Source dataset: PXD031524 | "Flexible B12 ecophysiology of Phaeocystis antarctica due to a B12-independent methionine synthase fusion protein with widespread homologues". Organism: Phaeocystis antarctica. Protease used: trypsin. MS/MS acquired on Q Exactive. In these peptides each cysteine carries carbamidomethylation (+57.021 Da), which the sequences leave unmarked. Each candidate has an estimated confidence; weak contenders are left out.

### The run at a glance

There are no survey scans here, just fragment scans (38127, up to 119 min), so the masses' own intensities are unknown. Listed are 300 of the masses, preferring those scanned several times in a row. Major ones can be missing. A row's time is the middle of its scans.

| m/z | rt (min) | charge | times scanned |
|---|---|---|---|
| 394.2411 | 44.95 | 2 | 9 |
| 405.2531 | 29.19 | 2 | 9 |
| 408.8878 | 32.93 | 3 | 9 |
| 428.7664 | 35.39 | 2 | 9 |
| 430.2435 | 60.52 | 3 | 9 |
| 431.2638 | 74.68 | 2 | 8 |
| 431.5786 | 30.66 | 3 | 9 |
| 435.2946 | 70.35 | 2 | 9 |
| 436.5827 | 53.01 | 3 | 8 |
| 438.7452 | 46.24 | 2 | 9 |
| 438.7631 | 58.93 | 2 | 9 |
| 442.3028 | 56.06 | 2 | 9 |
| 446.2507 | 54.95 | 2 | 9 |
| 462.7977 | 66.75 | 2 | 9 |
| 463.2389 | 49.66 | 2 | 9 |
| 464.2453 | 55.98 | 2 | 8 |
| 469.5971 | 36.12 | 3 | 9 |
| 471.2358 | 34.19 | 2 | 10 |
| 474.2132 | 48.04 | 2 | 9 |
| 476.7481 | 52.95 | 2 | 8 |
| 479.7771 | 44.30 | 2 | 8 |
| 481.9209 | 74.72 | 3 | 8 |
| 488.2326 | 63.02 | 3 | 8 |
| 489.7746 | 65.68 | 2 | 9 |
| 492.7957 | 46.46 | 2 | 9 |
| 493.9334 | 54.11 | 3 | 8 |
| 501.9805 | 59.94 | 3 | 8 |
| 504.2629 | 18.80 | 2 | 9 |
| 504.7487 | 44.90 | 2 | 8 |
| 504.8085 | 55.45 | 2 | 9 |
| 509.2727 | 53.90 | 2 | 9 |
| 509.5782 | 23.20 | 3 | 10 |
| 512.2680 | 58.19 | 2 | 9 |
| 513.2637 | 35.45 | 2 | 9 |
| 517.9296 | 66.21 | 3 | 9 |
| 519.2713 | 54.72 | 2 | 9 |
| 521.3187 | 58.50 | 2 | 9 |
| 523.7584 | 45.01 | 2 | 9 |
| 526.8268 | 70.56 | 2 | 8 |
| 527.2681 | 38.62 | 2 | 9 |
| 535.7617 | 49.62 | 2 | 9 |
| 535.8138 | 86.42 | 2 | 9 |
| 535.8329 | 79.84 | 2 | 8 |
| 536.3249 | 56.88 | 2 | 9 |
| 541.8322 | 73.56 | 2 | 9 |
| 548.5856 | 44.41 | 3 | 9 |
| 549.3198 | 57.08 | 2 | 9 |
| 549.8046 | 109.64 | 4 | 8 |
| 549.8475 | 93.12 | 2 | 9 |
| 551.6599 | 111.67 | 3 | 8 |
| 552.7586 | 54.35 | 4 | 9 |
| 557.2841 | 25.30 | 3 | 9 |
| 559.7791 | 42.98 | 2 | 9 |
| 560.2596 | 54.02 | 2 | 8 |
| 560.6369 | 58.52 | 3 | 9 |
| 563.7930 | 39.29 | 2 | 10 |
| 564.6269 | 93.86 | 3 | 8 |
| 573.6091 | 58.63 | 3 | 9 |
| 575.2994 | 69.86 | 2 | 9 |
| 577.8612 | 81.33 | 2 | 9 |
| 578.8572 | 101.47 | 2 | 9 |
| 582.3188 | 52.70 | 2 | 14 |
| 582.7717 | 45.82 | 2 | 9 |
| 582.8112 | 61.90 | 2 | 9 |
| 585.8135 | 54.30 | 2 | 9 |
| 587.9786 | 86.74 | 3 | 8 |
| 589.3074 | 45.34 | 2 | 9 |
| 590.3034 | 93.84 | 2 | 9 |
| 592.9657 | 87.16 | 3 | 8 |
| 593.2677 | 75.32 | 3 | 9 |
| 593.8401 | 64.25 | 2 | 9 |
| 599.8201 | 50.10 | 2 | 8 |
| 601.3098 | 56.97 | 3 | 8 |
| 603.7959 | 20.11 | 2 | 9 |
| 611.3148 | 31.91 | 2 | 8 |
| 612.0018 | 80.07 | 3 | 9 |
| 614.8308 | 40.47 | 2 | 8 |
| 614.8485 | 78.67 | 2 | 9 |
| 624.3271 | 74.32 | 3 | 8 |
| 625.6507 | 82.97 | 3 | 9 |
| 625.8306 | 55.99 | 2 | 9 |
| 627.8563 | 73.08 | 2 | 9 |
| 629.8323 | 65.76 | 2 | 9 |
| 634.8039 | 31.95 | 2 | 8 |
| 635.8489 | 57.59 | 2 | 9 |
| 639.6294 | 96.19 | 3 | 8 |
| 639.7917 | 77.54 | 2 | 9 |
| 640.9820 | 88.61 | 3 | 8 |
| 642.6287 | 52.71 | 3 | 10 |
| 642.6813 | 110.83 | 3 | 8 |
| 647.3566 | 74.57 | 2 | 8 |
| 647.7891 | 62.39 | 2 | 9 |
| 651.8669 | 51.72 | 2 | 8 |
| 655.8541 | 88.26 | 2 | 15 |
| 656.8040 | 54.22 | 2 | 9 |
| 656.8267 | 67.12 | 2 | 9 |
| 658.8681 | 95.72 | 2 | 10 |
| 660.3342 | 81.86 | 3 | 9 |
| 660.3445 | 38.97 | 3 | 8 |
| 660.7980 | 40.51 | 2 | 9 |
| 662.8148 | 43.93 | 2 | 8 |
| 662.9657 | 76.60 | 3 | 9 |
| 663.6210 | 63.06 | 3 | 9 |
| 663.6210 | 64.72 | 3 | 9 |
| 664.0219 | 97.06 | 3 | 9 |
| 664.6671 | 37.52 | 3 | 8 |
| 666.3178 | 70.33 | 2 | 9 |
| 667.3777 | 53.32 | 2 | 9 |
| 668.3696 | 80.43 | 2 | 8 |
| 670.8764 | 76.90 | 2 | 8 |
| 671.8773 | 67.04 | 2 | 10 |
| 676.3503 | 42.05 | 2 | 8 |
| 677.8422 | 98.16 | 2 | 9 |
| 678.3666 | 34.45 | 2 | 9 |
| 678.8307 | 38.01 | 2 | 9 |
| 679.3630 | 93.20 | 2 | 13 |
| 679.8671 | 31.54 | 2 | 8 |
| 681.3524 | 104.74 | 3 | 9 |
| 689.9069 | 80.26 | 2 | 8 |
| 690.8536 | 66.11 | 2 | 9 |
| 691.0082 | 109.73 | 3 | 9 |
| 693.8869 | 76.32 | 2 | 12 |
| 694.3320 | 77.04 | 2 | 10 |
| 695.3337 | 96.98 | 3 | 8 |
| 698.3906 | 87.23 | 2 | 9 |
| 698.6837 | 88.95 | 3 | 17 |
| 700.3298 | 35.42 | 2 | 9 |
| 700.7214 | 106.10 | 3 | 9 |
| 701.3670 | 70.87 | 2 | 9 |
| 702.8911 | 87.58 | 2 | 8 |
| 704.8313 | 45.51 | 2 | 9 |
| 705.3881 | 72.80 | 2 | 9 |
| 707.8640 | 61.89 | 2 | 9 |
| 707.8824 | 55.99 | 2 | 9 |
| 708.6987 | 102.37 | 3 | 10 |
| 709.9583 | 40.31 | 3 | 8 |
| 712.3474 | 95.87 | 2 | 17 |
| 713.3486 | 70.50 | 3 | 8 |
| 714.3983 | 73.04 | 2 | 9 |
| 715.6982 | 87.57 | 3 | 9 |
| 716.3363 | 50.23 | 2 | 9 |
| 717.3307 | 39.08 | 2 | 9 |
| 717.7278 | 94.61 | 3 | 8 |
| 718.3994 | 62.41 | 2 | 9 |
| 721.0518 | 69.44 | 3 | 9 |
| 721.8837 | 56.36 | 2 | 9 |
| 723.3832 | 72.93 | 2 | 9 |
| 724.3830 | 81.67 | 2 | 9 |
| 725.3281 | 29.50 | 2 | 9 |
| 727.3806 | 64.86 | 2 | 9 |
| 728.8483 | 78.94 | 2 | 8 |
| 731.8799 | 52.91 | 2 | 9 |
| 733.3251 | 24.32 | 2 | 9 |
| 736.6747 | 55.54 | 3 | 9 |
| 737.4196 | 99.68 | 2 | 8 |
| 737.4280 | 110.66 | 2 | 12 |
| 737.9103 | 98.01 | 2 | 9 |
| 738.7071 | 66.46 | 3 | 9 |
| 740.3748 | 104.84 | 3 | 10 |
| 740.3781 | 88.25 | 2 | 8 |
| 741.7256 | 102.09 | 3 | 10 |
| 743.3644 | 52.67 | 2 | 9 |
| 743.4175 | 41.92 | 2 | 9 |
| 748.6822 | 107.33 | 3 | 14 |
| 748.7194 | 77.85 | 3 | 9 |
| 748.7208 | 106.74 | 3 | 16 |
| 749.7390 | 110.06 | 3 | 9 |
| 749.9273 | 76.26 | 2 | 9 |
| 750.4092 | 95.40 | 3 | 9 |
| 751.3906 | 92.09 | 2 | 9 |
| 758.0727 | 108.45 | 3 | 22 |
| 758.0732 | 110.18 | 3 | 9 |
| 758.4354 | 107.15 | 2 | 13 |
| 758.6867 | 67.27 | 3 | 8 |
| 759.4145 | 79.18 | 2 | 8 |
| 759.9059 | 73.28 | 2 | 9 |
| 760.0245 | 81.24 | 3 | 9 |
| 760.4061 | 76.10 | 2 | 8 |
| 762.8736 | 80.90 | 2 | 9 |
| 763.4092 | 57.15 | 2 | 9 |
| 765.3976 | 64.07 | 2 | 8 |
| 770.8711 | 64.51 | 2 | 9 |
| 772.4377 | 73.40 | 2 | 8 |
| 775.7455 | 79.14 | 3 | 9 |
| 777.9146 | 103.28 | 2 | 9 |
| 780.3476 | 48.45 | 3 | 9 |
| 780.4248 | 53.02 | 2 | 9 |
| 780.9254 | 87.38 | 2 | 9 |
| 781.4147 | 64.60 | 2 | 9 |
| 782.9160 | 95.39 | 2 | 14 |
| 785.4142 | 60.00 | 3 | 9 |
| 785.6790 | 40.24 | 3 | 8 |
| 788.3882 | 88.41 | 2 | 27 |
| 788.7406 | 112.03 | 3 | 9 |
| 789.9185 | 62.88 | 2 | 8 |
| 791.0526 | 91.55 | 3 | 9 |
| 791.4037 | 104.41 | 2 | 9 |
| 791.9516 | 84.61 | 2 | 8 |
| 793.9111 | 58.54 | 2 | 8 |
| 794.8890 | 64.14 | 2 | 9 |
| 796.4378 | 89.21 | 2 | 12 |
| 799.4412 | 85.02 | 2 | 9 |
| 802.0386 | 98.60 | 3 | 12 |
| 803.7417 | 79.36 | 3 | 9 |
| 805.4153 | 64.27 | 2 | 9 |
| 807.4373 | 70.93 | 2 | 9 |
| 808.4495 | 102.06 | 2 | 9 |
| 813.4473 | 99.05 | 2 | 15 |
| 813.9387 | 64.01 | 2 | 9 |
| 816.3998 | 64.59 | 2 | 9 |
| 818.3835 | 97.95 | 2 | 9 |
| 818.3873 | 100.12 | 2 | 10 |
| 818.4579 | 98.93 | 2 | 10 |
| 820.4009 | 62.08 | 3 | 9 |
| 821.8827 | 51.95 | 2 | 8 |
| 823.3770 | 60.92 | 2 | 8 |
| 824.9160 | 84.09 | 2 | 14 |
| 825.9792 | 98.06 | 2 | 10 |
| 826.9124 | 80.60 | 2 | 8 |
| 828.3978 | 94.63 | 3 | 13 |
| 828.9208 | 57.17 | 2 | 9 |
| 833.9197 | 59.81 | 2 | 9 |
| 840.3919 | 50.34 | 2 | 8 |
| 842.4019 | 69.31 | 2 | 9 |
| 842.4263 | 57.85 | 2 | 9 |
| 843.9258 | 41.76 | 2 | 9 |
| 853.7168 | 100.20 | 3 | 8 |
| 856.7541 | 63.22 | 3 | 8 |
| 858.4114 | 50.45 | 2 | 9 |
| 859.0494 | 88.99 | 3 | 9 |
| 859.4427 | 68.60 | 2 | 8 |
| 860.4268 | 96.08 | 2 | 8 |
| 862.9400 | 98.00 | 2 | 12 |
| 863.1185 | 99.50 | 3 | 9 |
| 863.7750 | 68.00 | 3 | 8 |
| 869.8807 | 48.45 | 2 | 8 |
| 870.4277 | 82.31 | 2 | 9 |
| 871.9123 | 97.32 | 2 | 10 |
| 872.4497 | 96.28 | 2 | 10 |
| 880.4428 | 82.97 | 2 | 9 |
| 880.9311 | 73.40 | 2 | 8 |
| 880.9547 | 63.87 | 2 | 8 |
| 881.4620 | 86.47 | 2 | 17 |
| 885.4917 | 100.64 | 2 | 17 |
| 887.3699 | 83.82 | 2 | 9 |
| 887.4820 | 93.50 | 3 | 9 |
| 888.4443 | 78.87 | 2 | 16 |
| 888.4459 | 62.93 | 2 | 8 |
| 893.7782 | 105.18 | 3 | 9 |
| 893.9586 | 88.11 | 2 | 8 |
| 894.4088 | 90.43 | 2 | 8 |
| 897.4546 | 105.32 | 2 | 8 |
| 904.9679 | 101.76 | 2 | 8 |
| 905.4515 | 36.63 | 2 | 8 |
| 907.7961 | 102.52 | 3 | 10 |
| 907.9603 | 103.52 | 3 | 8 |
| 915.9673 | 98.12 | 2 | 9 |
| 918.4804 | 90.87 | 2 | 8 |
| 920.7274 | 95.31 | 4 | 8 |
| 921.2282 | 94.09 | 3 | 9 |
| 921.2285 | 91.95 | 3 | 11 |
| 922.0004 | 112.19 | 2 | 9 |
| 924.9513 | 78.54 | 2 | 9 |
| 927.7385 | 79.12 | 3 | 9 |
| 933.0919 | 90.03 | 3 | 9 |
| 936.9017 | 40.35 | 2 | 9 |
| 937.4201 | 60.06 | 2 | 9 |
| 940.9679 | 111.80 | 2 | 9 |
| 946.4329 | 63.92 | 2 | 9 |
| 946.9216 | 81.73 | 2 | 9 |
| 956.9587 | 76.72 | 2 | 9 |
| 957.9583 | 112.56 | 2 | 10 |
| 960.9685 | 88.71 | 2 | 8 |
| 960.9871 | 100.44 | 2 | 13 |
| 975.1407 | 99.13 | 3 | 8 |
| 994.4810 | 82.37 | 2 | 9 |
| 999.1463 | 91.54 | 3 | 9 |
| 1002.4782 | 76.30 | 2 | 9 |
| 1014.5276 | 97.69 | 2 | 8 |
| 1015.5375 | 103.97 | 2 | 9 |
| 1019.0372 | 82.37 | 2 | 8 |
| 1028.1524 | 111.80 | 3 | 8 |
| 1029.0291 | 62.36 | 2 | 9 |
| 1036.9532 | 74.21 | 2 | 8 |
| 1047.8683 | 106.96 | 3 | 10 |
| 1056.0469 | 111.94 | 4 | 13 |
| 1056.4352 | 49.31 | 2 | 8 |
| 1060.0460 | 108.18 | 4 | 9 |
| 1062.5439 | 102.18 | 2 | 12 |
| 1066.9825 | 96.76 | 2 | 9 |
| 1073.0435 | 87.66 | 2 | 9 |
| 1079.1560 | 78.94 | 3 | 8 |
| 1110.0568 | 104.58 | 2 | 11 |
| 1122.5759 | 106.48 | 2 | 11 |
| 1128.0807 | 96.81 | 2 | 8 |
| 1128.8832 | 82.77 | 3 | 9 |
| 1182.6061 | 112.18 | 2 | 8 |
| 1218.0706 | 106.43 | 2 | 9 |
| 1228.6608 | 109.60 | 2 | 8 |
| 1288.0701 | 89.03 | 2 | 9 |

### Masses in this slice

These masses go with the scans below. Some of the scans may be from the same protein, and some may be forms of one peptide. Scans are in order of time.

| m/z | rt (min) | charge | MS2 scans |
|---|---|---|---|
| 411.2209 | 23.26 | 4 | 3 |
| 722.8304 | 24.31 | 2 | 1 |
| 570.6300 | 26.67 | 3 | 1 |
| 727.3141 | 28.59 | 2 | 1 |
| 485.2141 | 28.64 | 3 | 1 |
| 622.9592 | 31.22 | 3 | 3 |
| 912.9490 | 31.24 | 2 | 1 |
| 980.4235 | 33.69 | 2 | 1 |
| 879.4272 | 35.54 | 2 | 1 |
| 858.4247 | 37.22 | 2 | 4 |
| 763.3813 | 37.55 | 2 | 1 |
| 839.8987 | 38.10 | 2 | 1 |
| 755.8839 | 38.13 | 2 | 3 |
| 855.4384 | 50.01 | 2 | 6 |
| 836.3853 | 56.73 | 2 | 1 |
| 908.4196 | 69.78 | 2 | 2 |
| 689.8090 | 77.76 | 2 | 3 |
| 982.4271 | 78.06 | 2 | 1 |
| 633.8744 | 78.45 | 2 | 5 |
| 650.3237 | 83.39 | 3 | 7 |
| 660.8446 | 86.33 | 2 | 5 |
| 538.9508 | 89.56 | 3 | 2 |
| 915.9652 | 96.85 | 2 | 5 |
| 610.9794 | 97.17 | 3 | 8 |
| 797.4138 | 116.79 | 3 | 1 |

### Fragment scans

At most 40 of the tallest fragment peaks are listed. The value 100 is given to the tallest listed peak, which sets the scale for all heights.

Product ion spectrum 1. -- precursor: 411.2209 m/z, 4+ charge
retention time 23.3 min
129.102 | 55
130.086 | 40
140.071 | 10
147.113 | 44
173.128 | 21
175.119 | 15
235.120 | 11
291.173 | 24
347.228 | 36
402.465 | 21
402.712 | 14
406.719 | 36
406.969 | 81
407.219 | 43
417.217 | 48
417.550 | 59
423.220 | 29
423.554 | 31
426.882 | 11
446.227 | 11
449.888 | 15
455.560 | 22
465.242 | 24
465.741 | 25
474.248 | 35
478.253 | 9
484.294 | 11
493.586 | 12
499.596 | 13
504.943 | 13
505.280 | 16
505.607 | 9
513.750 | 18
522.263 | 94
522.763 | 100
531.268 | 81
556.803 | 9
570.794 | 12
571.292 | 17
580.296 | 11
Ranking:
#1 QSQPIFEITNHLSK 0.50
Annotation:
| m/z | ion |
|---|---|
| 129.102 | y1-18 |
| 130.086 | y1-17 |
| 147.113 | y1 |
| 347.228 | y3 |
| 406.719 | precursor-18^4+ |
| 406.969 | precursor-17^4+ |
| 407.219 | precursor-17^4+ isotope |
| 484.294 | y4 |
| 505.280 | y13^3+ |

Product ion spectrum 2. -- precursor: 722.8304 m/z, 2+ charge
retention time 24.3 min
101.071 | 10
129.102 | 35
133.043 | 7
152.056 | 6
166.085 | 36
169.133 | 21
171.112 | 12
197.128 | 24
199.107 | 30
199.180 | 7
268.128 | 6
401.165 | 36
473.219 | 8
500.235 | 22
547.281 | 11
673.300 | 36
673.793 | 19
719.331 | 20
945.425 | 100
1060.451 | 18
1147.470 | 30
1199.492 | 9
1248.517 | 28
Ranking:
#1 VPTSDPEGDESVGR 0.99
Annotation:
| m/z | ion |
|---|---|
| 169.133 | a2 |
| 171.112 | internal-PT-28 |
| 197.128 | b2 |
| 199.107 | internal-PT |
| 401.165 | internal-PTSD |
| 473.219 | y9^2+ |
| 500.235 | b5 |
| 547.281 | y5 |
| 673.300 | y13^2+ |
| 719.331 | y7 |
| 945.425 | y9 |
| 1060.451 | y10 |
| 1147.470 | y11 |
| 1248.517 | y12 |

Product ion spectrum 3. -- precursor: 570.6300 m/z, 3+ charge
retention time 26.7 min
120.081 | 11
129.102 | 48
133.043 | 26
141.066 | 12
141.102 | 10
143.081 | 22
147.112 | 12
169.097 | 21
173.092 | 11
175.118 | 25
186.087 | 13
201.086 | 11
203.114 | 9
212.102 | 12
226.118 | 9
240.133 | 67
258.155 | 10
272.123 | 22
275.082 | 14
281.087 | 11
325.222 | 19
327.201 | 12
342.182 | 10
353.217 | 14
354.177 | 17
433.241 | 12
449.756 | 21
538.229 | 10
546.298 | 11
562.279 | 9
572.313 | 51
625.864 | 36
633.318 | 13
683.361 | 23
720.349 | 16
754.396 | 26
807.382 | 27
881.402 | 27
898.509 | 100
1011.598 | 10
Ranking:
#1 GGACNPAALPTKPAAGTR 0.90
Annotation:
| m/z | ion |
|---|---|
| 133.043 | immonium C(cam) |
| 175.118 | y1 |
| 186.087 | b3 |
| 240.133 | internal-PAA |
| 258.155 | y2-18 |
| 327.201 | internal-PTK |
| 353.217 | internal-PAAL |
| 354.177 | internal-NPAA |
| 449.756 | y9^2+ |
| 572.313 | y6 |
| 625.864 | y13^2+ |
| 898.509 | y9 |
| 1011.598 | y10 |

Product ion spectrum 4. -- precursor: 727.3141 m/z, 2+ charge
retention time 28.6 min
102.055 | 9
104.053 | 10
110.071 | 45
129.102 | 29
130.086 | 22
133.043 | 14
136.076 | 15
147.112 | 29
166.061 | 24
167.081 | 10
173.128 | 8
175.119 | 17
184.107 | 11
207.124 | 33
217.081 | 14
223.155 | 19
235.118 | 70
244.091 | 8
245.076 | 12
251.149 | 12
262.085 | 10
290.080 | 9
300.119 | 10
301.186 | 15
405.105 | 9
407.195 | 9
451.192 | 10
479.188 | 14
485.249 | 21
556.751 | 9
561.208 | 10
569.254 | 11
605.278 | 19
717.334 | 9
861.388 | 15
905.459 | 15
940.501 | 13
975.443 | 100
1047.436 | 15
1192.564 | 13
Ranking:
#1 DEPHPLDQDMEK 0.90
Annotation:
| m/z | ion |
|---|---|
| 102.055 | immonium E |
| 104.053 | immonium M |
| 110.071 | immonium H |
| 129.102 | y1-18 |
| 130.086 | y1-17 |
| 147.112 | y1 |
| 217.081 | a2 |
| 245.076 | b2 |
| 407.195 | y3 |
| 451.192 | a4 |
| 479.188 | b4 |
| 556.751 | y9^2+ |
| 569.254 | internal-PLDQD |
| 605.278 | y10^2+ |
| 975.443 | y8 |
| 1047.436 | b9 |

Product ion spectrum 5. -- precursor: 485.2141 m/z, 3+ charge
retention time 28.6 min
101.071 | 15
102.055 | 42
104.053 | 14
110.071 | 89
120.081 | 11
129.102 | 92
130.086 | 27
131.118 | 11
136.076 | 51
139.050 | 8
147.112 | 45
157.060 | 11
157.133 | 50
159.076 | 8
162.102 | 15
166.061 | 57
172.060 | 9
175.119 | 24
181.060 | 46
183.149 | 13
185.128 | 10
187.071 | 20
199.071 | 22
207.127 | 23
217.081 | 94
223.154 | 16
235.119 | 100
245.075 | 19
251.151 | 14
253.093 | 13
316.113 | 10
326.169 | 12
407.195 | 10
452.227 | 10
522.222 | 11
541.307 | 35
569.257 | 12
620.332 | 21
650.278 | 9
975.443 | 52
Same neutral mass as scan 4, in a different charge state and at about the same time. The peaks in common include scan 4's b2, y1, y3 and y8.
Ranking:
#1 DEPHPLDQDMEK 0.99
Annotation:
| m/z | ion |
|---|---|
| 101.071 | immonium Q |
| 102.055 | immonium E |
| 104.053 | immonium M |
| 110.071 | immonium H |
| 129.102 | y1-18 |
| 130.086 | y1-17 |
| 147.112 | y1 |
| 217.081 | a2 |
| 245.075 | b2 |
| 326.169 | internal-PLD |
| 407.195 | y3 |
| 522.222 | y4 |
| 569.257 | internal-PLDQD |
| 650.278 | y5 |
| 975.443 | y8 |

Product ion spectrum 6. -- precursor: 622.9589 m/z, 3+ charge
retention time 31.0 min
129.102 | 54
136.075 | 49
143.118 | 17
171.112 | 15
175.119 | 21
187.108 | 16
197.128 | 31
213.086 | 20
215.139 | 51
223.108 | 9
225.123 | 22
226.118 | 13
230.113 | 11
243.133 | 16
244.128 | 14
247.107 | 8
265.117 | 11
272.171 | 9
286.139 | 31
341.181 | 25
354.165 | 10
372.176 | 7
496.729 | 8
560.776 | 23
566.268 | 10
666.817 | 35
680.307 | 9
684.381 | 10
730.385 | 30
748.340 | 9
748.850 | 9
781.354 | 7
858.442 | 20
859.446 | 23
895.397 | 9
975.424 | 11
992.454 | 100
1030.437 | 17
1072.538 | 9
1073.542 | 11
Ranking:
#1 ELEYPDKPNTNYNNR 0.99
Annotation:
| m/z | ion |
|---|---|
| 136.075 | immonium Y |
| 175.119 | y1 |
| 213.086 | internal-PD |
| 215.139 | a2 |
| 225.123 | b2-18 |
| 243.133 | b2 |
| 244.128 | internal-DK |
| 341.181 | internal-PDK |
| 354.165 | b3-18 |
| 372.176 | b3 |
| 496.729 | y8^2+ |
| 560.776 | y9^2+ |
| 566.268 | y4 |
| 666.817 | y11^2+ |
| 680.307 | y5 |
| 748.340 | y12^2+ |
| 781.354 | y6 |
| 895.397 | y7 |
| 975.424 | y8-17 |
| 992.454 | y8 |
Another precursor seems to contribute: AVDVQGGIQEAR (2+, m/z 621.82): b2 171.112, b3 286.139, y7 730.385, y8 858.442, y10 1072.538

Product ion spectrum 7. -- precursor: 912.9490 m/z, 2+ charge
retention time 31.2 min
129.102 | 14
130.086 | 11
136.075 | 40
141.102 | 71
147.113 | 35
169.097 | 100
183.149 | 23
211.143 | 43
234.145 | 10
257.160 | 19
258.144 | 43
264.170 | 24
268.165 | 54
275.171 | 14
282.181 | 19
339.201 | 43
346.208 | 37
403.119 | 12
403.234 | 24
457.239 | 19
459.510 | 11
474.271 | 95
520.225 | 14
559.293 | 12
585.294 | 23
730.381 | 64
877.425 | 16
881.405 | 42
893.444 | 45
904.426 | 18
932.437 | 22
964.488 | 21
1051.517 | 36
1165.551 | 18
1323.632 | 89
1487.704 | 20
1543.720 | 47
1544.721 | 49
Ranking:
#1 APLGYGTNSAYQQQAQK 0.99
Annotation:
| m/z | ion |
|---|---|
| 129.102 | y1-18 |
| 130.086 | y1-17 |
| 136.075 | immonium Y |
| 141.102 | a2 |
| 147.113 | y1 |
| 169.097 | b2 |
| 183.149 | internal-PL-28 |
| 211.143 | internal-PL |
| 257.160 | y2-18 |
| 258.144 | y2-17 |
| 264.170 | b3-18 |
| 268.165 | internal-PLG |
| 275.171 | y2 |
| 282.181 | b3 |
| 339.201 | b4 |
| 346.208 | y3 |
| 457.239 | y4-17 |
| 474.271 | y4 |
| 559.293 | b6 |
| 585.294 | y5-17 |
| 730.381 | y6 |
| 877.425 | y16^2+ |
| 893.444 | y7 |
| 904.426 | precursor-17^2+ |
| 932.437 | b10 |
| 964.488 | y8 |
| 1051.517 | y9 |
| 1165.551 | y10 |
| 1323.632 | y12 |
| 1543.720 | y14 |
| 1544.721 | y14 isotope |

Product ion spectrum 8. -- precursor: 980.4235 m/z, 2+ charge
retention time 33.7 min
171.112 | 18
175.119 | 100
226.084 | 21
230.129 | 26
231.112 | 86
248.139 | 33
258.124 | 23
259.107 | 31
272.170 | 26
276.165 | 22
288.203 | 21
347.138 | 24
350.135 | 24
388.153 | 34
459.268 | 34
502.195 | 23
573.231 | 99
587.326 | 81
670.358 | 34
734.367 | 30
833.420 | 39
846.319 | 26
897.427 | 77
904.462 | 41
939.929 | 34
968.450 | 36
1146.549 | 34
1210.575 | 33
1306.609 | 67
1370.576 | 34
Ranking:
#1 QFENACNQAYM(ox)QGNIR 0.99
Annotation:
| m/z | ion |
|---|---|
| 175.119 | y1 |
| 248.139 | a2 |
| 258.124 | b2-18 |
| 259.107 | b2-17 |
| 288.203 | y2 |
| 388.153 | b3-17 |
| 459.268 | y4 |
| 502.195 | b4-17 |
| 573.231 | b5-17 |
| 587.326 | y5 |
| 670.358 | y6-64 |
| 734.367 | y6 |
| 846.319 | b7-18 |
| 897.427 | y7 |
| 904.462 | y8-64 |
| 968.450 | y8 |
| 1210.575 | y10 |
| 1370.576 | y11 |

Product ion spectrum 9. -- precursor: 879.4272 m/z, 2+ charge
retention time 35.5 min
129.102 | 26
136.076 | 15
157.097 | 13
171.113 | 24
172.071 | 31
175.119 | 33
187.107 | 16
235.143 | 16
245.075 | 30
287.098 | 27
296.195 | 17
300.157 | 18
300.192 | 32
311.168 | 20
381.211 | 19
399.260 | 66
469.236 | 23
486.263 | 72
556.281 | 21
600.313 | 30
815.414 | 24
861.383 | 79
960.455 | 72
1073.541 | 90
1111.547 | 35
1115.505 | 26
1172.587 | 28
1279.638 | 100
Ranking:
#1 NGDPTTVIVTCNPNGAK 0.99
Annotation:
| m/z | ion |
|---|---|
| 129.102 | y1-18 |
| 172.071 | b2 |
| 287.098 | b3 |
| 300.157 | internal-PTT |
| 469.236 | y5-17 |
| 486.263 | y5 |
| 600.313 | y6 |
| 861.383 | y8 |
| 960.455 | y9 |
| 1073.541 | y10 |
| 1172.587 | y11 |

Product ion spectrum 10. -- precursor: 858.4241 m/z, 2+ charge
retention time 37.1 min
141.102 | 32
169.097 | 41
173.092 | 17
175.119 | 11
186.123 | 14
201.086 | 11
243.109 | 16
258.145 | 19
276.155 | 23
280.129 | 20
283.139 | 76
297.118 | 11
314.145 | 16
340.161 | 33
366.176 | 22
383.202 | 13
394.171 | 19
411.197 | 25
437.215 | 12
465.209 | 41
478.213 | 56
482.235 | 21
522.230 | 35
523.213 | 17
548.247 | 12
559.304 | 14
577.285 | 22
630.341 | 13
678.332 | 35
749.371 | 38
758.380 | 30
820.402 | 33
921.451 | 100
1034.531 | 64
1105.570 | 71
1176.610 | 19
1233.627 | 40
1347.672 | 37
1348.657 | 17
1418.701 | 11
Ranking:
#1 EAPANGAAITAATVSDEK 0.99
Annotation:
| m/z | ion |
|---|---|
| 141.102 | internal-AP-28 |
| 169.097 | internal-AP |
| 173.092 | a2 |
| 201.086 | b2 |
| 243.109 | internal-ANG |
| 258.145 | y2-18 |
| 276.155 | y2 |
| 280.129 | b3-18 |
| 283.139 | internal-PAN |
| 314.145 | internal-ANGA |
| 340.161 | internal-PANG |
| 411.197 | internal-PANGA |
| 465.209 | b5-18 |
| 478.213 | y4 |
| 482.235 | internal-PANGAA |
| 522.230 | b6-18 |
| 523.213 | b6-17 |
| 577.285 | y5 |
| 678.332 | y6 |
| 749.371 | y7 |
| 758.380 | y16^2+ |
| 820.402 | y8 |
| 921.451 | y9 |
| 1034.531 | y10 |
| 1105.570 | y11 |
| 1176.610 | y12 |
| 1233.627 | y13 |
| 1347.672 | y14 |
| 1418.701 | y15 |

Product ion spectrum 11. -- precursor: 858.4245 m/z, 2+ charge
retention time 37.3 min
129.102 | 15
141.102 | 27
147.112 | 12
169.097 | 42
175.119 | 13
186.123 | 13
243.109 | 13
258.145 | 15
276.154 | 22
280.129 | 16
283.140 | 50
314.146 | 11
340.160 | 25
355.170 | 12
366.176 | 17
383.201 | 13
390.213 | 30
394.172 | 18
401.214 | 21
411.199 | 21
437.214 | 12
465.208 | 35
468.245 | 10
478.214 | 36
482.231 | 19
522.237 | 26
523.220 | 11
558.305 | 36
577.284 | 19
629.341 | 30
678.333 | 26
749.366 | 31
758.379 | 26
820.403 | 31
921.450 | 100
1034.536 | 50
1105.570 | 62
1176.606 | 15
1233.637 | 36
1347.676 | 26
The same precursor as scan 10 and at about the same time. Recurring here: that scan's y8, y9, y10, y11, y12, y13, y14 and y16^2+.
Ranking:
#1 EAPANGAAITAATVSDEK 0.99
Annotation:
| m/z | ion |
|---|---|
| 129.102 | y1-18 |
| 141.102 | internal-AP-28 |
| 147.112 | y1 |
| 169.097 | internal-AP |
| 243.109 | internal-ANG |
| 258.145 | y2-18 |
| 276.154 | y2 |
| 280.129 | b3-18 |
| 283.140 | internal-PAN |
| 314.146 | internal-ANGA |
| 340.160 | internal-PANG |
| 411.199 | internal-PANGA |
| 465.208 | b5-18 |
| 478.214 | y4 |
| 482.231 | internal-PANGAA |
| 522.237 | b6-18 |
| 523.220 | b6-17 |
| 577.284 | y5 |
| 678.333 | y6 |
| 749.366 | y7 |
| 758.379 | y16^2+ |
| 820.403 | y8 |
| 921.450 | y9 |
| 1034.536 | y10 |
| 1105.570 | y11 |
| 1176.606 | y12 |
| 1233.637 | y13 |
| 1347.676 | y14 |

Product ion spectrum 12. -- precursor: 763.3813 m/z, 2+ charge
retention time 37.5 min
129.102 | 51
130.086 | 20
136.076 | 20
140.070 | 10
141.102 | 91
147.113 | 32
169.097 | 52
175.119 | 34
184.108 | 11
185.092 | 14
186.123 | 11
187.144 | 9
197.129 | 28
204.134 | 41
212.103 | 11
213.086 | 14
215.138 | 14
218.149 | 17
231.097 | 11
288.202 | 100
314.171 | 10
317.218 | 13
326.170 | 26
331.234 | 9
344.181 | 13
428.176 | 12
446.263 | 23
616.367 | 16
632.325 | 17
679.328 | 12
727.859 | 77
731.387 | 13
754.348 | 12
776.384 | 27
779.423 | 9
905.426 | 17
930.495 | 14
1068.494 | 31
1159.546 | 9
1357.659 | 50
Ranking:
#1 APPTNDAQVADELGK 0.99
Annotation:
| m/z | ion |
|---|---|
| 129.102 | y1-18 |
| 130.086 | y1-17 |
| 141.102 | a2 |
| 147.113 | y1 |
| 169.097 | b2 |
| 186.123 | y2-18 |
| 204.134 | y2 |
| 317.218 | y3 |
| 428.176 | internal-PTND |
| 446.263 | y4 |
| 632.325 | y6 |
| 679.328 | y13^2+ |
| 727.859 | y14^2+ |
| 731.387 | y7 |
| 930.495 | y9 |
| 1357.659 | y13 |

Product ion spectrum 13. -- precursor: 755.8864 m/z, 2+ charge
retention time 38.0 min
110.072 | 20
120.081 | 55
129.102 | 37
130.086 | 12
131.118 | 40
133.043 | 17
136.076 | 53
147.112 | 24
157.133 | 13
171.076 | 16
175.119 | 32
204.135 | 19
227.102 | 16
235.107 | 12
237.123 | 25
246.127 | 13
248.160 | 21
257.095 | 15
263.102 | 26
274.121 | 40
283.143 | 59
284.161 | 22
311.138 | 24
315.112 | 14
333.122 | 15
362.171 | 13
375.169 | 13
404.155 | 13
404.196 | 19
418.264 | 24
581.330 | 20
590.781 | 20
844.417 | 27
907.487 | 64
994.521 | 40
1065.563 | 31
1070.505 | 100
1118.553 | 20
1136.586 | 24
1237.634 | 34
Ranking:
#1 ICTAASPSAAYGITK 0.90
Annotation:
| m/z | ion |
|---|---|
| 129.102 | y1-18 |
| 130.086 | y1-17 |
| 133.043 | immonium C(cam) |
| 136.076 | immonium Y |
| 147.112 | y1 |
| 246.127 | a2 |
| 248.160 | y2 |
| 274.121 | b2 |
| 315.112 | internal-CTA-18 |
| 333.122 | internal-CTA |
| 375.169 | b3 |
| 404.155 | internal-CTAA |
| 418.264 | y4 |
| 581.330 | y5 |
| 907.487 | y9 |
| 994.521 | y10 |
| 1065.563 | y11 |
| 1136.586 | y12 |
| 1237.634 | y13 |

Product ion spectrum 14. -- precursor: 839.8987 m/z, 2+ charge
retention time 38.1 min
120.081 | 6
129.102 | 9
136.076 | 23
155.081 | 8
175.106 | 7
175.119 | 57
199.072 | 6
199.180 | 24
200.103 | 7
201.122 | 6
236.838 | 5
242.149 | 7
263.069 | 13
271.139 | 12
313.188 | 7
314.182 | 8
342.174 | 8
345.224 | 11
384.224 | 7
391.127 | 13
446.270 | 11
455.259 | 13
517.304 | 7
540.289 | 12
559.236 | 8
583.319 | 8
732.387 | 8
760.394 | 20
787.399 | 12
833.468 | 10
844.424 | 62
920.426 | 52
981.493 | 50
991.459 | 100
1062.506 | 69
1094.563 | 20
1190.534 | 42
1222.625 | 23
Ranking:
#1 LLDM(ox)QAACNEATAVR 0.99
Annotation:
| m/z | ion |
|---|---|
| 175.119 | y1 |
| 199.180 | a2 |
| 200.103 | internal-QA |
| 263.069 | internal-DM(ox) |
| 271.139 | internal-QAA |
| 345.224 | y3 |
| 391.127 | internal-DM(ox)Q |
| 446.270 | y4 |
| 517.304 | y5 |
| 760.394 | y7 |
| 920.426 | y8 |
| 991.459 | y9 |
| 1062.506 | y10 |

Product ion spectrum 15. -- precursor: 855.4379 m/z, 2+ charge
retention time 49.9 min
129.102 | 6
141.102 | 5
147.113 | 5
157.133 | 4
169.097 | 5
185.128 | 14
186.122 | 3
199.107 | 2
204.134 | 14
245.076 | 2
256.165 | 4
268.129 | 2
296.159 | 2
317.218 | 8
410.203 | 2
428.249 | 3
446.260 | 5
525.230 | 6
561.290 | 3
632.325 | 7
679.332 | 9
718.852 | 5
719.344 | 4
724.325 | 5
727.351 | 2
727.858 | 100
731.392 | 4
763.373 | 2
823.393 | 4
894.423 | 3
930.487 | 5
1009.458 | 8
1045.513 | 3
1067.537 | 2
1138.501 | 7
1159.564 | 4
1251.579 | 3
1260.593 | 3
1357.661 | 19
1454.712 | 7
Against scan 12, the neutral mass is about 184.11 Da heavier. Recurring here: that scan's y3, y4, y6, y7, y9, y13, y13^2+ and y14^2+.
Ranking:
#1 LAAPPTNDAQVADELGK 0.99
Annotation:
| m/z | ion |
|---|---|
| 129.102 | y1-18 |
| 141.102 | internal-AP-28 |
| 147.113 | y1 |
| 157.133 | a2 |
| 169.097 | internal-AP |
| 185.128 | b2 |
| 186.122 | y2-18 |
| 199.107 | internal-PT |
| 204.134 | y2 |
| 245.076 | internal-DE |
| 256.165 | b3 |
| 296.159 | internal-PPT |
| 317.218 | y3 |
| 410.203 | internal-PPTN |
| 428.249 | y4-18 |
| 446.260 | y4 |
| 525.230 | internal-PPTND |
| 561.290 | y5 |
| 632.325 | y6 |
| 679.332 | y13^2+ |
| 718.852 | y14-18^2+ |
| 719.344 | y14-17^2+ |
| 727.858 | y14^2+ |
| 731.392 | y7 |
| 763.373 | y15^2+ |
| 930.487 | y9 |
| 1045.513 | y10 |
| 1159.564 | y11 |
| 1260.593 | y12 |
| 1357.661 | y13 |
| 1454.712 | y14 |

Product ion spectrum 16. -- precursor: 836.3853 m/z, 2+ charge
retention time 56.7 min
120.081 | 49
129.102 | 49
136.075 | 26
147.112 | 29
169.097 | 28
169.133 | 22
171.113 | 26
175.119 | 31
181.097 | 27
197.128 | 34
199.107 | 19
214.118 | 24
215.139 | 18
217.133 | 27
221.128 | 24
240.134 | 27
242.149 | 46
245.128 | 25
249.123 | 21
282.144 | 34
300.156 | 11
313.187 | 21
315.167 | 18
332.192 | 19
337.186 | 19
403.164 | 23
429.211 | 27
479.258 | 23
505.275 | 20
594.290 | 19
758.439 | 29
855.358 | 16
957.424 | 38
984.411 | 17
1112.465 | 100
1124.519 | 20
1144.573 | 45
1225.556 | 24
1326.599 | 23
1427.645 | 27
Ranking:
#1 FPTTIGAECTDFNAK 0.99
Annotation:
| m/z | ion |
|---|---|
| 120.081 | immonium F |
| 129.102 | y1-18 |
| 147.112 | y1 |
| 217.133 | a2 |
| 242.149 | internal-IGA |
| 245.128 | b2 |
| 282.144 | internal-PTT-18 |
| 300.156 | internal-PTT |
| 315.167 | y3-17 |
| 332.192 | y3 |
| 429.211 | b4-18 |
| 479.258 | y4 |
| 594.290 | y5 |
| 855.358 | y7 |
| 984.411 | y8 |
| 1112.465 | y10 |
| 1225.556 | y11 |
| 1326.599 | y12 |
| 1427.645 | y13 |

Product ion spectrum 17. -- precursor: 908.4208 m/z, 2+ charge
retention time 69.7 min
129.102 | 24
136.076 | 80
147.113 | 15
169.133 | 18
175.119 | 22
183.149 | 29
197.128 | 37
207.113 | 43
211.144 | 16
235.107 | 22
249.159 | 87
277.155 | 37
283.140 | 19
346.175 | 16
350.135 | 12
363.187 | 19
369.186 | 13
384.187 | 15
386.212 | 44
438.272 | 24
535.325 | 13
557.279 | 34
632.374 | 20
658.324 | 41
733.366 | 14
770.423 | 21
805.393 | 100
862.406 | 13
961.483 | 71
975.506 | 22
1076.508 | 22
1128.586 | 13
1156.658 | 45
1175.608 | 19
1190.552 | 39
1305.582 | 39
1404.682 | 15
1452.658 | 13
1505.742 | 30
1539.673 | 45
Ranking:
#1 YLSFDNDGVFTGNPNR 0.99
Annotation:
| m/z | ion |
|---|---|
| 136.076 | immonium Y |
| 175.119 | y1 |
| 207.113 | internal-SF-28 |
| 235.107 | internal-SF |
| 249.159 | a2 |
| 277.155 | b2 |
| 346.175 | b3-18 |
| 350.135 | internal-SFD |
| 369.186 | y3-17 |
| 386.212 | y3 |
| 557.279 | y5 |
| 658.324 | y6 |
| 805.393 | y7 |
| 961.483 | y9 |
| 1076.508 | y10 |
| 1190.552 | y11 |
| 1305.582 | y12 |
| 1452.658 | y13 |
| 1539.673 | y14 |

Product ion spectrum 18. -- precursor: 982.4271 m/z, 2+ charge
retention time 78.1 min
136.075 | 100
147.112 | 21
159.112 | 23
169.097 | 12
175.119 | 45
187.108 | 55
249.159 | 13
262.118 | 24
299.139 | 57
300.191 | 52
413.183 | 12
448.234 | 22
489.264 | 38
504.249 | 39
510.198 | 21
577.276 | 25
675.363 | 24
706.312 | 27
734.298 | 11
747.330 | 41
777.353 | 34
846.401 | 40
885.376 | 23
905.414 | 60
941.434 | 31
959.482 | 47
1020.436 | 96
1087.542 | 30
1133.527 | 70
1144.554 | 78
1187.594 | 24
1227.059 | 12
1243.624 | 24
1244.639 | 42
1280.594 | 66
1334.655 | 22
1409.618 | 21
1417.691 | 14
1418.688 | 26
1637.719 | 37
Ranking:
#1 YYGGNEFIDQAEELCR 0.99
Annotation:
| m/z | ion |
|---|---|
| 136.075 | immonium Y |
| 175.119 | y1 |
| 299.139 | a2 |
| 448.234 | y3 |
| 504.249 | internal-NEFI |
| 577.276 | y4 |
| 706.312 | y5 |
| 777.353 | y6 |
| 905.414 | y7 |
| 1020.436 | y8 |
| 1133.527 | y9 |
| 1280.594 | y10 |
| 1637.719 | y14 |

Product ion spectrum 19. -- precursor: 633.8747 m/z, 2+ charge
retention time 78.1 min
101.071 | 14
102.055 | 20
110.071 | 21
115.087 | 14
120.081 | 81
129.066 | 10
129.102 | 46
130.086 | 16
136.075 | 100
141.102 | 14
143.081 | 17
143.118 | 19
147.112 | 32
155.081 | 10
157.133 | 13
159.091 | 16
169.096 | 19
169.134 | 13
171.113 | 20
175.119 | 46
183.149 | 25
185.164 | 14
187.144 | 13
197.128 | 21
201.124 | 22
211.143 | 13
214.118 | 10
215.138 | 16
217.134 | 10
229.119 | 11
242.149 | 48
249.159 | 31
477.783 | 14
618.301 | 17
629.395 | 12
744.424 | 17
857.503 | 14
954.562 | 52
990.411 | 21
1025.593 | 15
Ranking:
#1 AAVAPLDLELVR 0.99
Annotation:
| m/z | ion |
|---|---|
| 102.055 | immonium E |
| 115.087 | a2 |
| 143.081 | b2 |
| 175.119 | y1 |
| 242.149 | b3 |
| 477.783 | y8^2+ |
| 629.395 | y5 |
| 744.424 | y6 |
| 857.503 | y7 |
| 954.562 | y8 |
| 1025.593 | y9 |

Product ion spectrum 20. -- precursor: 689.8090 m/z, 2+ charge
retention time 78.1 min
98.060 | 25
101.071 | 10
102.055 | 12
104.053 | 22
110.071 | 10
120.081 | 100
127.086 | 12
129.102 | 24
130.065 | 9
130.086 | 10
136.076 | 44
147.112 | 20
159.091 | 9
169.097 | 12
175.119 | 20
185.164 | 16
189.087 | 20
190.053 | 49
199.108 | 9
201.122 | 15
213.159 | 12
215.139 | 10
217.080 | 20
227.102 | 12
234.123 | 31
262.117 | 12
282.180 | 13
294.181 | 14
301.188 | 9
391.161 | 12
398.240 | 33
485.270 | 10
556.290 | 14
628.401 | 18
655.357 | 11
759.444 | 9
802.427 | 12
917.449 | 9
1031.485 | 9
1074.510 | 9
Ranking:
#1 SEMNDFVAFYR 0.99
Annotation:
| m/z | ion |
|---|---|
| 102.055 | immonium E |
| 104.053 | immonium M |
| 120.081 | immonium F |
| 136.076 | immonium Y |
| 175.119 | y1 |
| 189.087 | a2 |
| 217.080 | b2 |
| 556.290 | y4 |
| 655.357 | y5 |
| 802.427 | y6 |
| 917.449 | y7 |
| 1031.485 | y8 |

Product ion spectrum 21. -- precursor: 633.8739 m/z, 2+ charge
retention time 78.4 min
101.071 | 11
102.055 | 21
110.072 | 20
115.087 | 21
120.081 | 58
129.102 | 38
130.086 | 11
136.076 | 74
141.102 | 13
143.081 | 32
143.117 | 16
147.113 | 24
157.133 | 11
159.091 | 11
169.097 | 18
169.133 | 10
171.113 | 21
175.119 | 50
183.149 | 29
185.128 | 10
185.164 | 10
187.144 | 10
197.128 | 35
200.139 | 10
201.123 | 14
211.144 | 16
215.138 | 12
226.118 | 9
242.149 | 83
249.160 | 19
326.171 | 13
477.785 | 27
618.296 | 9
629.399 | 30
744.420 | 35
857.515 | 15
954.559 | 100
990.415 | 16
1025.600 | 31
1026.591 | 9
The same precursor as scan 19 and at about the same time. Shared peaks include scan 19's b3, y1, y5, y6, y7, y8, y8^2+ and y9.
Ranking:
#1 AAVAPLDLELVR 0.99
Annotation:
| m/z | ion |
|---|---|
| 102.055 | immonium E |
| 115.087 | a2 |
| 141.102 | internal-AP-28 |
| 143.081 | b2 |
| 143.117 | internal-AV-28 |
| 169.097 | internal-AP |
| 171.113 | internal-AV |
| 175.119 | y1 |
| 183.149 | internal-PL-28 |
| 211.144 | internal-PL |
| 242.149 | b3 |
| 326.171 | internal-PLD |
| 477.785 | y8^2+ |
| 629.399 | y5 |
| 744.420 | y6 |
| 857.515 | y7 |
| 954.559 | y8 |
| 1025.600 | y9 |

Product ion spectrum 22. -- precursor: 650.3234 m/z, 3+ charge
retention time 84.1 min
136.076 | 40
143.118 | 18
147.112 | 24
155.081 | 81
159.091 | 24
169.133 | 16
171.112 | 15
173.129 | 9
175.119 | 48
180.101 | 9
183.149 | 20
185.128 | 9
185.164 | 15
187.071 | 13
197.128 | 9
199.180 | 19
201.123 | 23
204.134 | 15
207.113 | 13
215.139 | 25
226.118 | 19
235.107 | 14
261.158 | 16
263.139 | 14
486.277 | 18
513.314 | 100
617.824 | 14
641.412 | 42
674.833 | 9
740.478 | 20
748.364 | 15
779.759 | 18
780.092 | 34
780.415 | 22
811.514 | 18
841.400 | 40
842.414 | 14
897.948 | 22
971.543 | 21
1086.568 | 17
Ranking:
#1 GPLGEFDFDCAVKPGALR 0.99
Annotation:
| m/z | ion |
|---|---|
| 143.118 | internal-LG-28 |
| 155.081 | b2 |
| 171.112 | internal-LG |
| 175.119 | y1 |
| 185.128 | internal-AL |
| 187.071 | internal-GE |
| 226.118 | internal-PGA |
| 486.277 | y9^2+ |
| 513.314 | y5 |
| 641.412 | y6 |
| 674.833 | y12^2+ |
| 740.478 | y7 |
| 748.364 | y13^2+ |
| 811.514 | y8 |
| 841.400 | y15^2+ |
| 897.948 | y16^2+ |
| 971.543 | y9 |
| 1086.568 | y10 |

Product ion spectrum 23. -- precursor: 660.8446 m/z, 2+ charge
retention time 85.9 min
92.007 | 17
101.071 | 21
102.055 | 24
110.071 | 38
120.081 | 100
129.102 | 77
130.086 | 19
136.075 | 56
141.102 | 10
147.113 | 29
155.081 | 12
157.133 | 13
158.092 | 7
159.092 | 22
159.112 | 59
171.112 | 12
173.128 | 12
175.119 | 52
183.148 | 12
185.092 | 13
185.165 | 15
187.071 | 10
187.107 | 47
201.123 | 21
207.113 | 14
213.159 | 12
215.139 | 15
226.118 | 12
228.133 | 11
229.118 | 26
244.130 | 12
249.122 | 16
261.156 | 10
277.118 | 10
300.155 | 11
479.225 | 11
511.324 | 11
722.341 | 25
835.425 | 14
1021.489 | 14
Ranking:
#1 SVLDALGSVMSNK 0.99
Annotation:
| m/z | ion |
|---|---|
| 129.102 | y1-18 |
| 130.086 | y1-17 |
| 147.113 | y1 |
| 159.112 | a2 |
| 187.107 | b2 |
| 244.130 | y2-17 |
| 261.156 | y2 |
| 300.155 | internal-LDA |
| 479.225 | y4 |
| 722.341 | y7 |
| 835.425 | y8 |
| 1021.489 | y10 |

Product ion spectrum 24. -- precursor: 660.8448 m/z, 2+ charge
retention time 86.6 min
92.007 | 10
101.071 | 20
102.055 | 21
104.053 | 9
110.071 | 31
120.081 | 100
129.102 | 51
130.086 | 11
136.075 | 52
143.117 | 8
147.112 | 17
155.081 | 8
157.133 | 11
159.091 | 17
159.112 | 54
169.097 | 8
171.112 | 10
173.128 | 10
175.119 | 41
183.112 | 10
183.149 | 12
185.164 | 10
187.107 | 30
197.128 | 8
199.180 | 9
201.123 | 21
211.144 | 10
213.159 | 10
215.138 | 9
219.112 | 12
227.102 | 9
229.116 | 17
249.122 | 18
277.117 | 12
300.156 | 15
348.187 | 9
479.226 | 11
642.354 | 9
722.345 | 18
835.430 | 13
Same precursor as scan 23. Shared peaks include scan 23's b2, y1, y4, y7 and y8.
Ranking:
#1 SVLDALGSVMSNK 0.99
Annotation:
| m/z | ion |
|---|---|
| 104.053 | immonium M |
| 129.102 | y1-18 |
| 130.086 | y1-17 |
| 147.112 | y1 |
| 159.112 | a2 |
| 169.097 | b2-18 |
| 187.107 | b2 |
| 300.156 | internal-LDA |
| 348.187 | y3 |
| 479.226 | y4 |
| 722.345 | y7 |
| 835.430 | y8 |

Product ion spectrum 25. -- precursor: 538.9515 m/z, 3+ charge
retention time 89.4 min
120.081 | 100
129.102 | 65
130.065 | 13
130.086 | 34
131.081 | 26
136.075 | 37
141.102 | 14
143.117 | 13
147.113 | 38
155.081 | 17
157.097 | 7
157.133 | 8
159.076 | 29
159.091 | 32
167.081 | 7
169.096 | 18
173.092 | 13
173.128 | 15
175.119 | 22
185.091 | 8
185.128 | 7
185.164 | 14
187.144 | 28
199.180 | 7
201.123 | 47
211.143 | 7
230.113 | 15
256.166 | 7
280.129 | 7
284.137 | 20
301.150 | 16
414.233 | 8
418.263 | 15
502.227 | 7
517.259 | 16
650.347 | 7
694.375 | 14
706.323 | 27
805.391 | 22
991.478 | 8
Ranking:
#1 SAAALLPWVEEETAK 0.99
Annotation:
| m/z | ion |
|---|---|
| 129.102 | y1-18 |
| 130.086 | y1-17 |
| 131.081 | a2 |
| 147.113 | y1 |
| 159.076 | b2 |
| 159.091 | immonium W |
| 201.123 | y2-17 |
| 230.113 | b3 |
| 256.166 | internal-AAL |
| 301.150 | b4 |
| 414.233 | b5 |
| 706.323 | y6 |
| 805.391 | y7 |
| 991.478 | y8 |

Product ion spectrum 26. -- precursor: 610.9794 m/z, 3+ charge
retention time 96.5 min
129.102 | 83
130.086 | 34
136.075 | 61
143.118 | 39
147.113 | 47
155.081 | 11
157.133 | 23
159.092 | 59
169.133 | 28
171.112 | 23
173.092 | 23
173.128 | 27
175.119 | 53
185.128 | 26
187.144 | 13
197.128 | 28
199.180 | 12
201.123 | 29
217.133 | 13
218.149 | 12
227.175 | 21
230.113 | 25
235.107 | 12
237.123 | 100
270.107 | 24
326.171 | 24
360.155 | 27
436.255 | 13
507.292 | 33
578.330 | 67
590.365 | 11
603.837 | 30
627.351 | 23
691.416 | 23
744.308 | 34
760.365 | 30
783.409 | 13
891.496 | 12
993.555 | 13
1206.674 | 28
Ranking:
#1 AGSSPGDTAPVEALAAAFAK 0.90
Annotation:
| m/z | ion |
|---|---|
| 129.102 | y1-18 |
| 130.086 | y1-17 |
| 147.113 | y1 |
| 201.123 | y2-17 |
| 218.149 | y2 |
| 270.107 | internal-PGD |
| 326.171 | internal-PVE |
| 436.255 | y4 |
| 507.292 | y5 |
| 578.330 | y6 |
| 691.416 | y7 |
| 744.308 | b9 |
| 891.496 | y9 |

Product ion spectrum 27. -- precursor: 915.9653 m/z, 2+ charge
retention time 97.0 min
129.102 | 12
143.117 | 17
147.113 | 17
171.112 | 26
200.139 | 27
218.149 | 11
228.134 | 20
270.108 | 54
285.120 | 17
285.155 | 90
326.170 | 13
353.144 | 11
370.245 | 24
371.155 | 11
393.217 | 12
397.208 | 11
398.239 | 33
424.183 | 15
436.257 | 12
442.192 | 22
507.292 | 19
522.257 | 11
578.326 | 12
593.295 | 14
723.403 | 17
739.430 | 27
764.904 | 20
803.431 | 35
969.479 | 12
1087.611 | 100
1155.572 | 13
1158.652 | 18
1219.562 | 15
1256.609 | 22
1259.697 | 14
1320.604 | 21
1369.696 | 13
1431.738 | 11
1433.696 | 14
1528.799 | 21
Same neutral mass as scan 26, at another charge. Recurring here: scan 26's y1, y2, y4, y5 and y6.
Ranking:
#1 AGSSPGDTAPVEALAAAFAK 0.99
Annotation:
| m/z | ion |
|---|---|
| 129.102 | y1-18 |
| 147.113 | y1 |
| 200.139 | y2-18 |
| 218.149 | y2 |
| 270.108 | internal-PGD |
| 285.120 | b4-18 |
| 326.170 | internal-PVE |
| 371.155 | internal-PGDT |
| 397.208 | internal-APVE |
| 436.257 | y4 |
| 442.192 | internal-PGDTA |
| 507.292 | y5 |
| 578.326 | y6 |
| 764.904 | y16^2+ |
| 1087.611 | y11 |
| 1158.652 | y12 |
| 1259.697 | y13 |
| 1431.738 | y15 |
| 1528.799 | y16 |

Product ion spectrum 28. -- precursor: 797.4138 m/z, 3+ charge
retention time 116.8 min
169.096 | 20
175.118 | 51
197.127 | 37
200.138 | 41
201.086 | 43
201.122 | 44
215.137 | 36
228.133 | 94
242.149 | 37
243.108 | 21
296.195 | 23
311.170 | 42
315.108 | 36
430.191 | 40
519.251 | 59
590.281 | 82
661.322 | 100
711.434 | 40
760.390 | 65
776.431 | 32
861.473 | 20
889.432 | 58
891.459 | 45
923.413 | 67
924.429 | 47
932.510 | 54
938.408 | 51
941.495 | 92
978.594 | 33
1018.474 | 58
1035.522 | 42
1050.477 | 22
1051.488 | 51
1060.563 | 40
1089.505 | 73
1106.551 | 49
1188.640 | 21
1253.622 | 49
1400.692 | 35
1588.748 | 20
Ranking:
#1 LLHPLSEAAQQLAEEVAASAEGR 0.99
Annotation:
| m/z | ion |
|---|---|
| 175.118 | y1 |
| 242.149 | internal-VAA |
| 519.251 | y5 |
| 590.281 | y6 |
| 661.322 | y7 |
| 760.390 | y8 |
| 861.473 | b8 |
| 889.432 | y9 |
| 932.510 | b9 |
| 1018.474 | y10 |
| 1060.563 | b10 |
| 1089.505 | y11 |
| 1188.640 | b11 |

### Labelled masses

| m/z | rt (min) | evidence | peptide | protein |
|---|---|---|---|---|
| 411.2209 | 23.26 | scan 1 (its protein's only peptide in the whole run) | QSQPIFEITNHLSK (uncertain) | Uncharacterized protein (A0A6T7U0R6), if the peptide is right (rests on one peptide) |
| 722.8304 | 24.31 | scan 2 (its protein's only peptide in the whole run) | VPTSDPEGDESVGR | Uncharacterized protein (A0A7S0HUB5) (rests on one peptide) |
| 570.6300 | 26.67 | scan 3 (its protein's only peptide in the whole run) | GGACNPAALPTKPAAGTR | Uncharacterized protein (A0A7S0ED35) (rests on one peptide) |
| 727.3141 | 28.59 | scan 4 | DEPHPLDQDMEK | Uncharacterized protein (A0A7S0I0U9) |
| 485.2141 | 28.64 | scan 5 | DEPHPLDQDMEK | Uncharacterized protein (A0A7S0I0U9) |
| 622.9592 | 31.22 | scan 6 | ELEYPDKPNTNYNNR | Transketolase-like pyrimidine-binding domain-containing protein (A0A6T7SKE6) |
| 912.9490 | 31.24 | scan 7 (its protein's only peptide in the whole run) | APLGYGTNSAYQQQAQK | Uncharacterized protein (A0A7S0EED9) (rests on one peptide) |
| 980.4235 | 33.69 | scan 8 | QFENACNQAYM(ox)QGNIR | Transketolase-like pyrimidine-binding domain-containing protein (A0A6T7SKE6) |
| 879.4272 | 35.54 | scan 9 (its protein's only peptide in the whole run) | NGDPTTVIVTCNPNGAK | Uncharacterized protein (A0A7S0HUH8) (rests on one peptide) |
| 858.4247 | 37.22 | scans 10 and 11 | EAPANGAAITAATVSDEK | Transketolase-like pyrimidine-binding domain-containing protein (A0A6T7SKE6) |
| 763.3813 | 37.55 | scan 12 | APPTNDAQVADELGK | Uncharacterized protein (A0A7S0I0U9) |
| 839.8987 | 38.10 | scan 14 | LLDM(ox)QAACNEATAVR | Uncharacterized protein (A0A7S0I0U9) |
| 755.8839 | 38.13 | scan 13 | ICTAASPSAAYGITK | Transketolase-like pyrimidine-binding domain-containing protein (A0A6T7SKE6) |
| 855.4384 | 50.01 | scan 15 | LAAPPTNDAQVADELGK | Uncharacterized protein (A0A7S0I0U9) |
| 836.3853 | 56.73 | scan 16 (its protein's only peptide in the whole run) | FPTTIGAECTDFNAK | Nodulation protein E (A0A7S0HRJ1) (rests on one peptide) |
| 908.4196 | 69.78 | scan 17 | YLSFDNDGVFTGNPNR | Ribophorin-2 (A0A7S0HKP1) |
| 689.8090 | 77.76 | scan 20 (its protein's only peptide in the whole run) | SEMNDFVAFYR | Photosystem II 11 kDa protein (A0A7S0E6P6) (rests on one peptide) |
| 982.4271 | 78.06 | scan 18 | YYGGNEFIDQAEELCR | Serine hydroxymethyltransferase (A0A7S0H645) |
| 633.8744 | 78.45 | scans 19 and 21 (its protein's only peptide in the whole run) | AAVAPLDLELVR | asparagine synthase (glutamine-hydrolyzing) (A0A7S0HVQ6) (rests on one peptide) |
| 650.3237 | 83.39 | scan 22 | GPLGEFDFDCAVKPGALR | NADH-cytochrome b5 reductase (A0A7S0EJI5) |
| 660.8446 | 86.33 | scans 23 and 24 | SVLDALGSVMSNK | Serine hydroxymethyltransferase (A0A7S0H645) |
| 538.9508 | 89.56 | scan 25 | SAAALLPWVEEETAK | Uncharacterized protein (A0A7S0I0U9) |
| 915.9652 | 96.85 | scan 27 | AGSSPGDTAPVEALAAAFAK | Uncharacterized protein (A0A7S0I0U9) |
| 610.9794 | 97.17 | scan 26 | AGSSPGDTAPVEALAAAFAK | Uncharacterized protein (A0A7S0I0U9) |
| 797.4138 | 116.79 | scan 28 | LLHPLSEAAQQLAEEVAASAEGR | Uncharacterized protein (A0A7S0I0U9) |

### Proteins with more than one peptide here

- Scans 4, 5, 12, 14, 15, 25, 26, 27 and 28: 7 peptides of Uncharacterized protein (PANT1444_LOCUS19102, A0A7S0I0U9). These scans cover residues 55-66, 266-280, 285-301, 317-331, 336-355 and 860-882 of its 1040 residues.
- Scans 6, 8, 10, 11 and 13: 4 peptides of Transketolase-like pyrimidine-binding domain-containing protein (PANT1444_LOCUS12435, A0A6T7SKE6). These scans cover residues 125-140, 425-457 and 618-632 of its 808 residues.
- Scans 18, 23 and 24: 2 peptides of Serine hydroxymethyltransferase (PANT1444_LOCUS937, A0A7S0H645). These scans cover residues 90-102 and 112-127 of its 515 residues.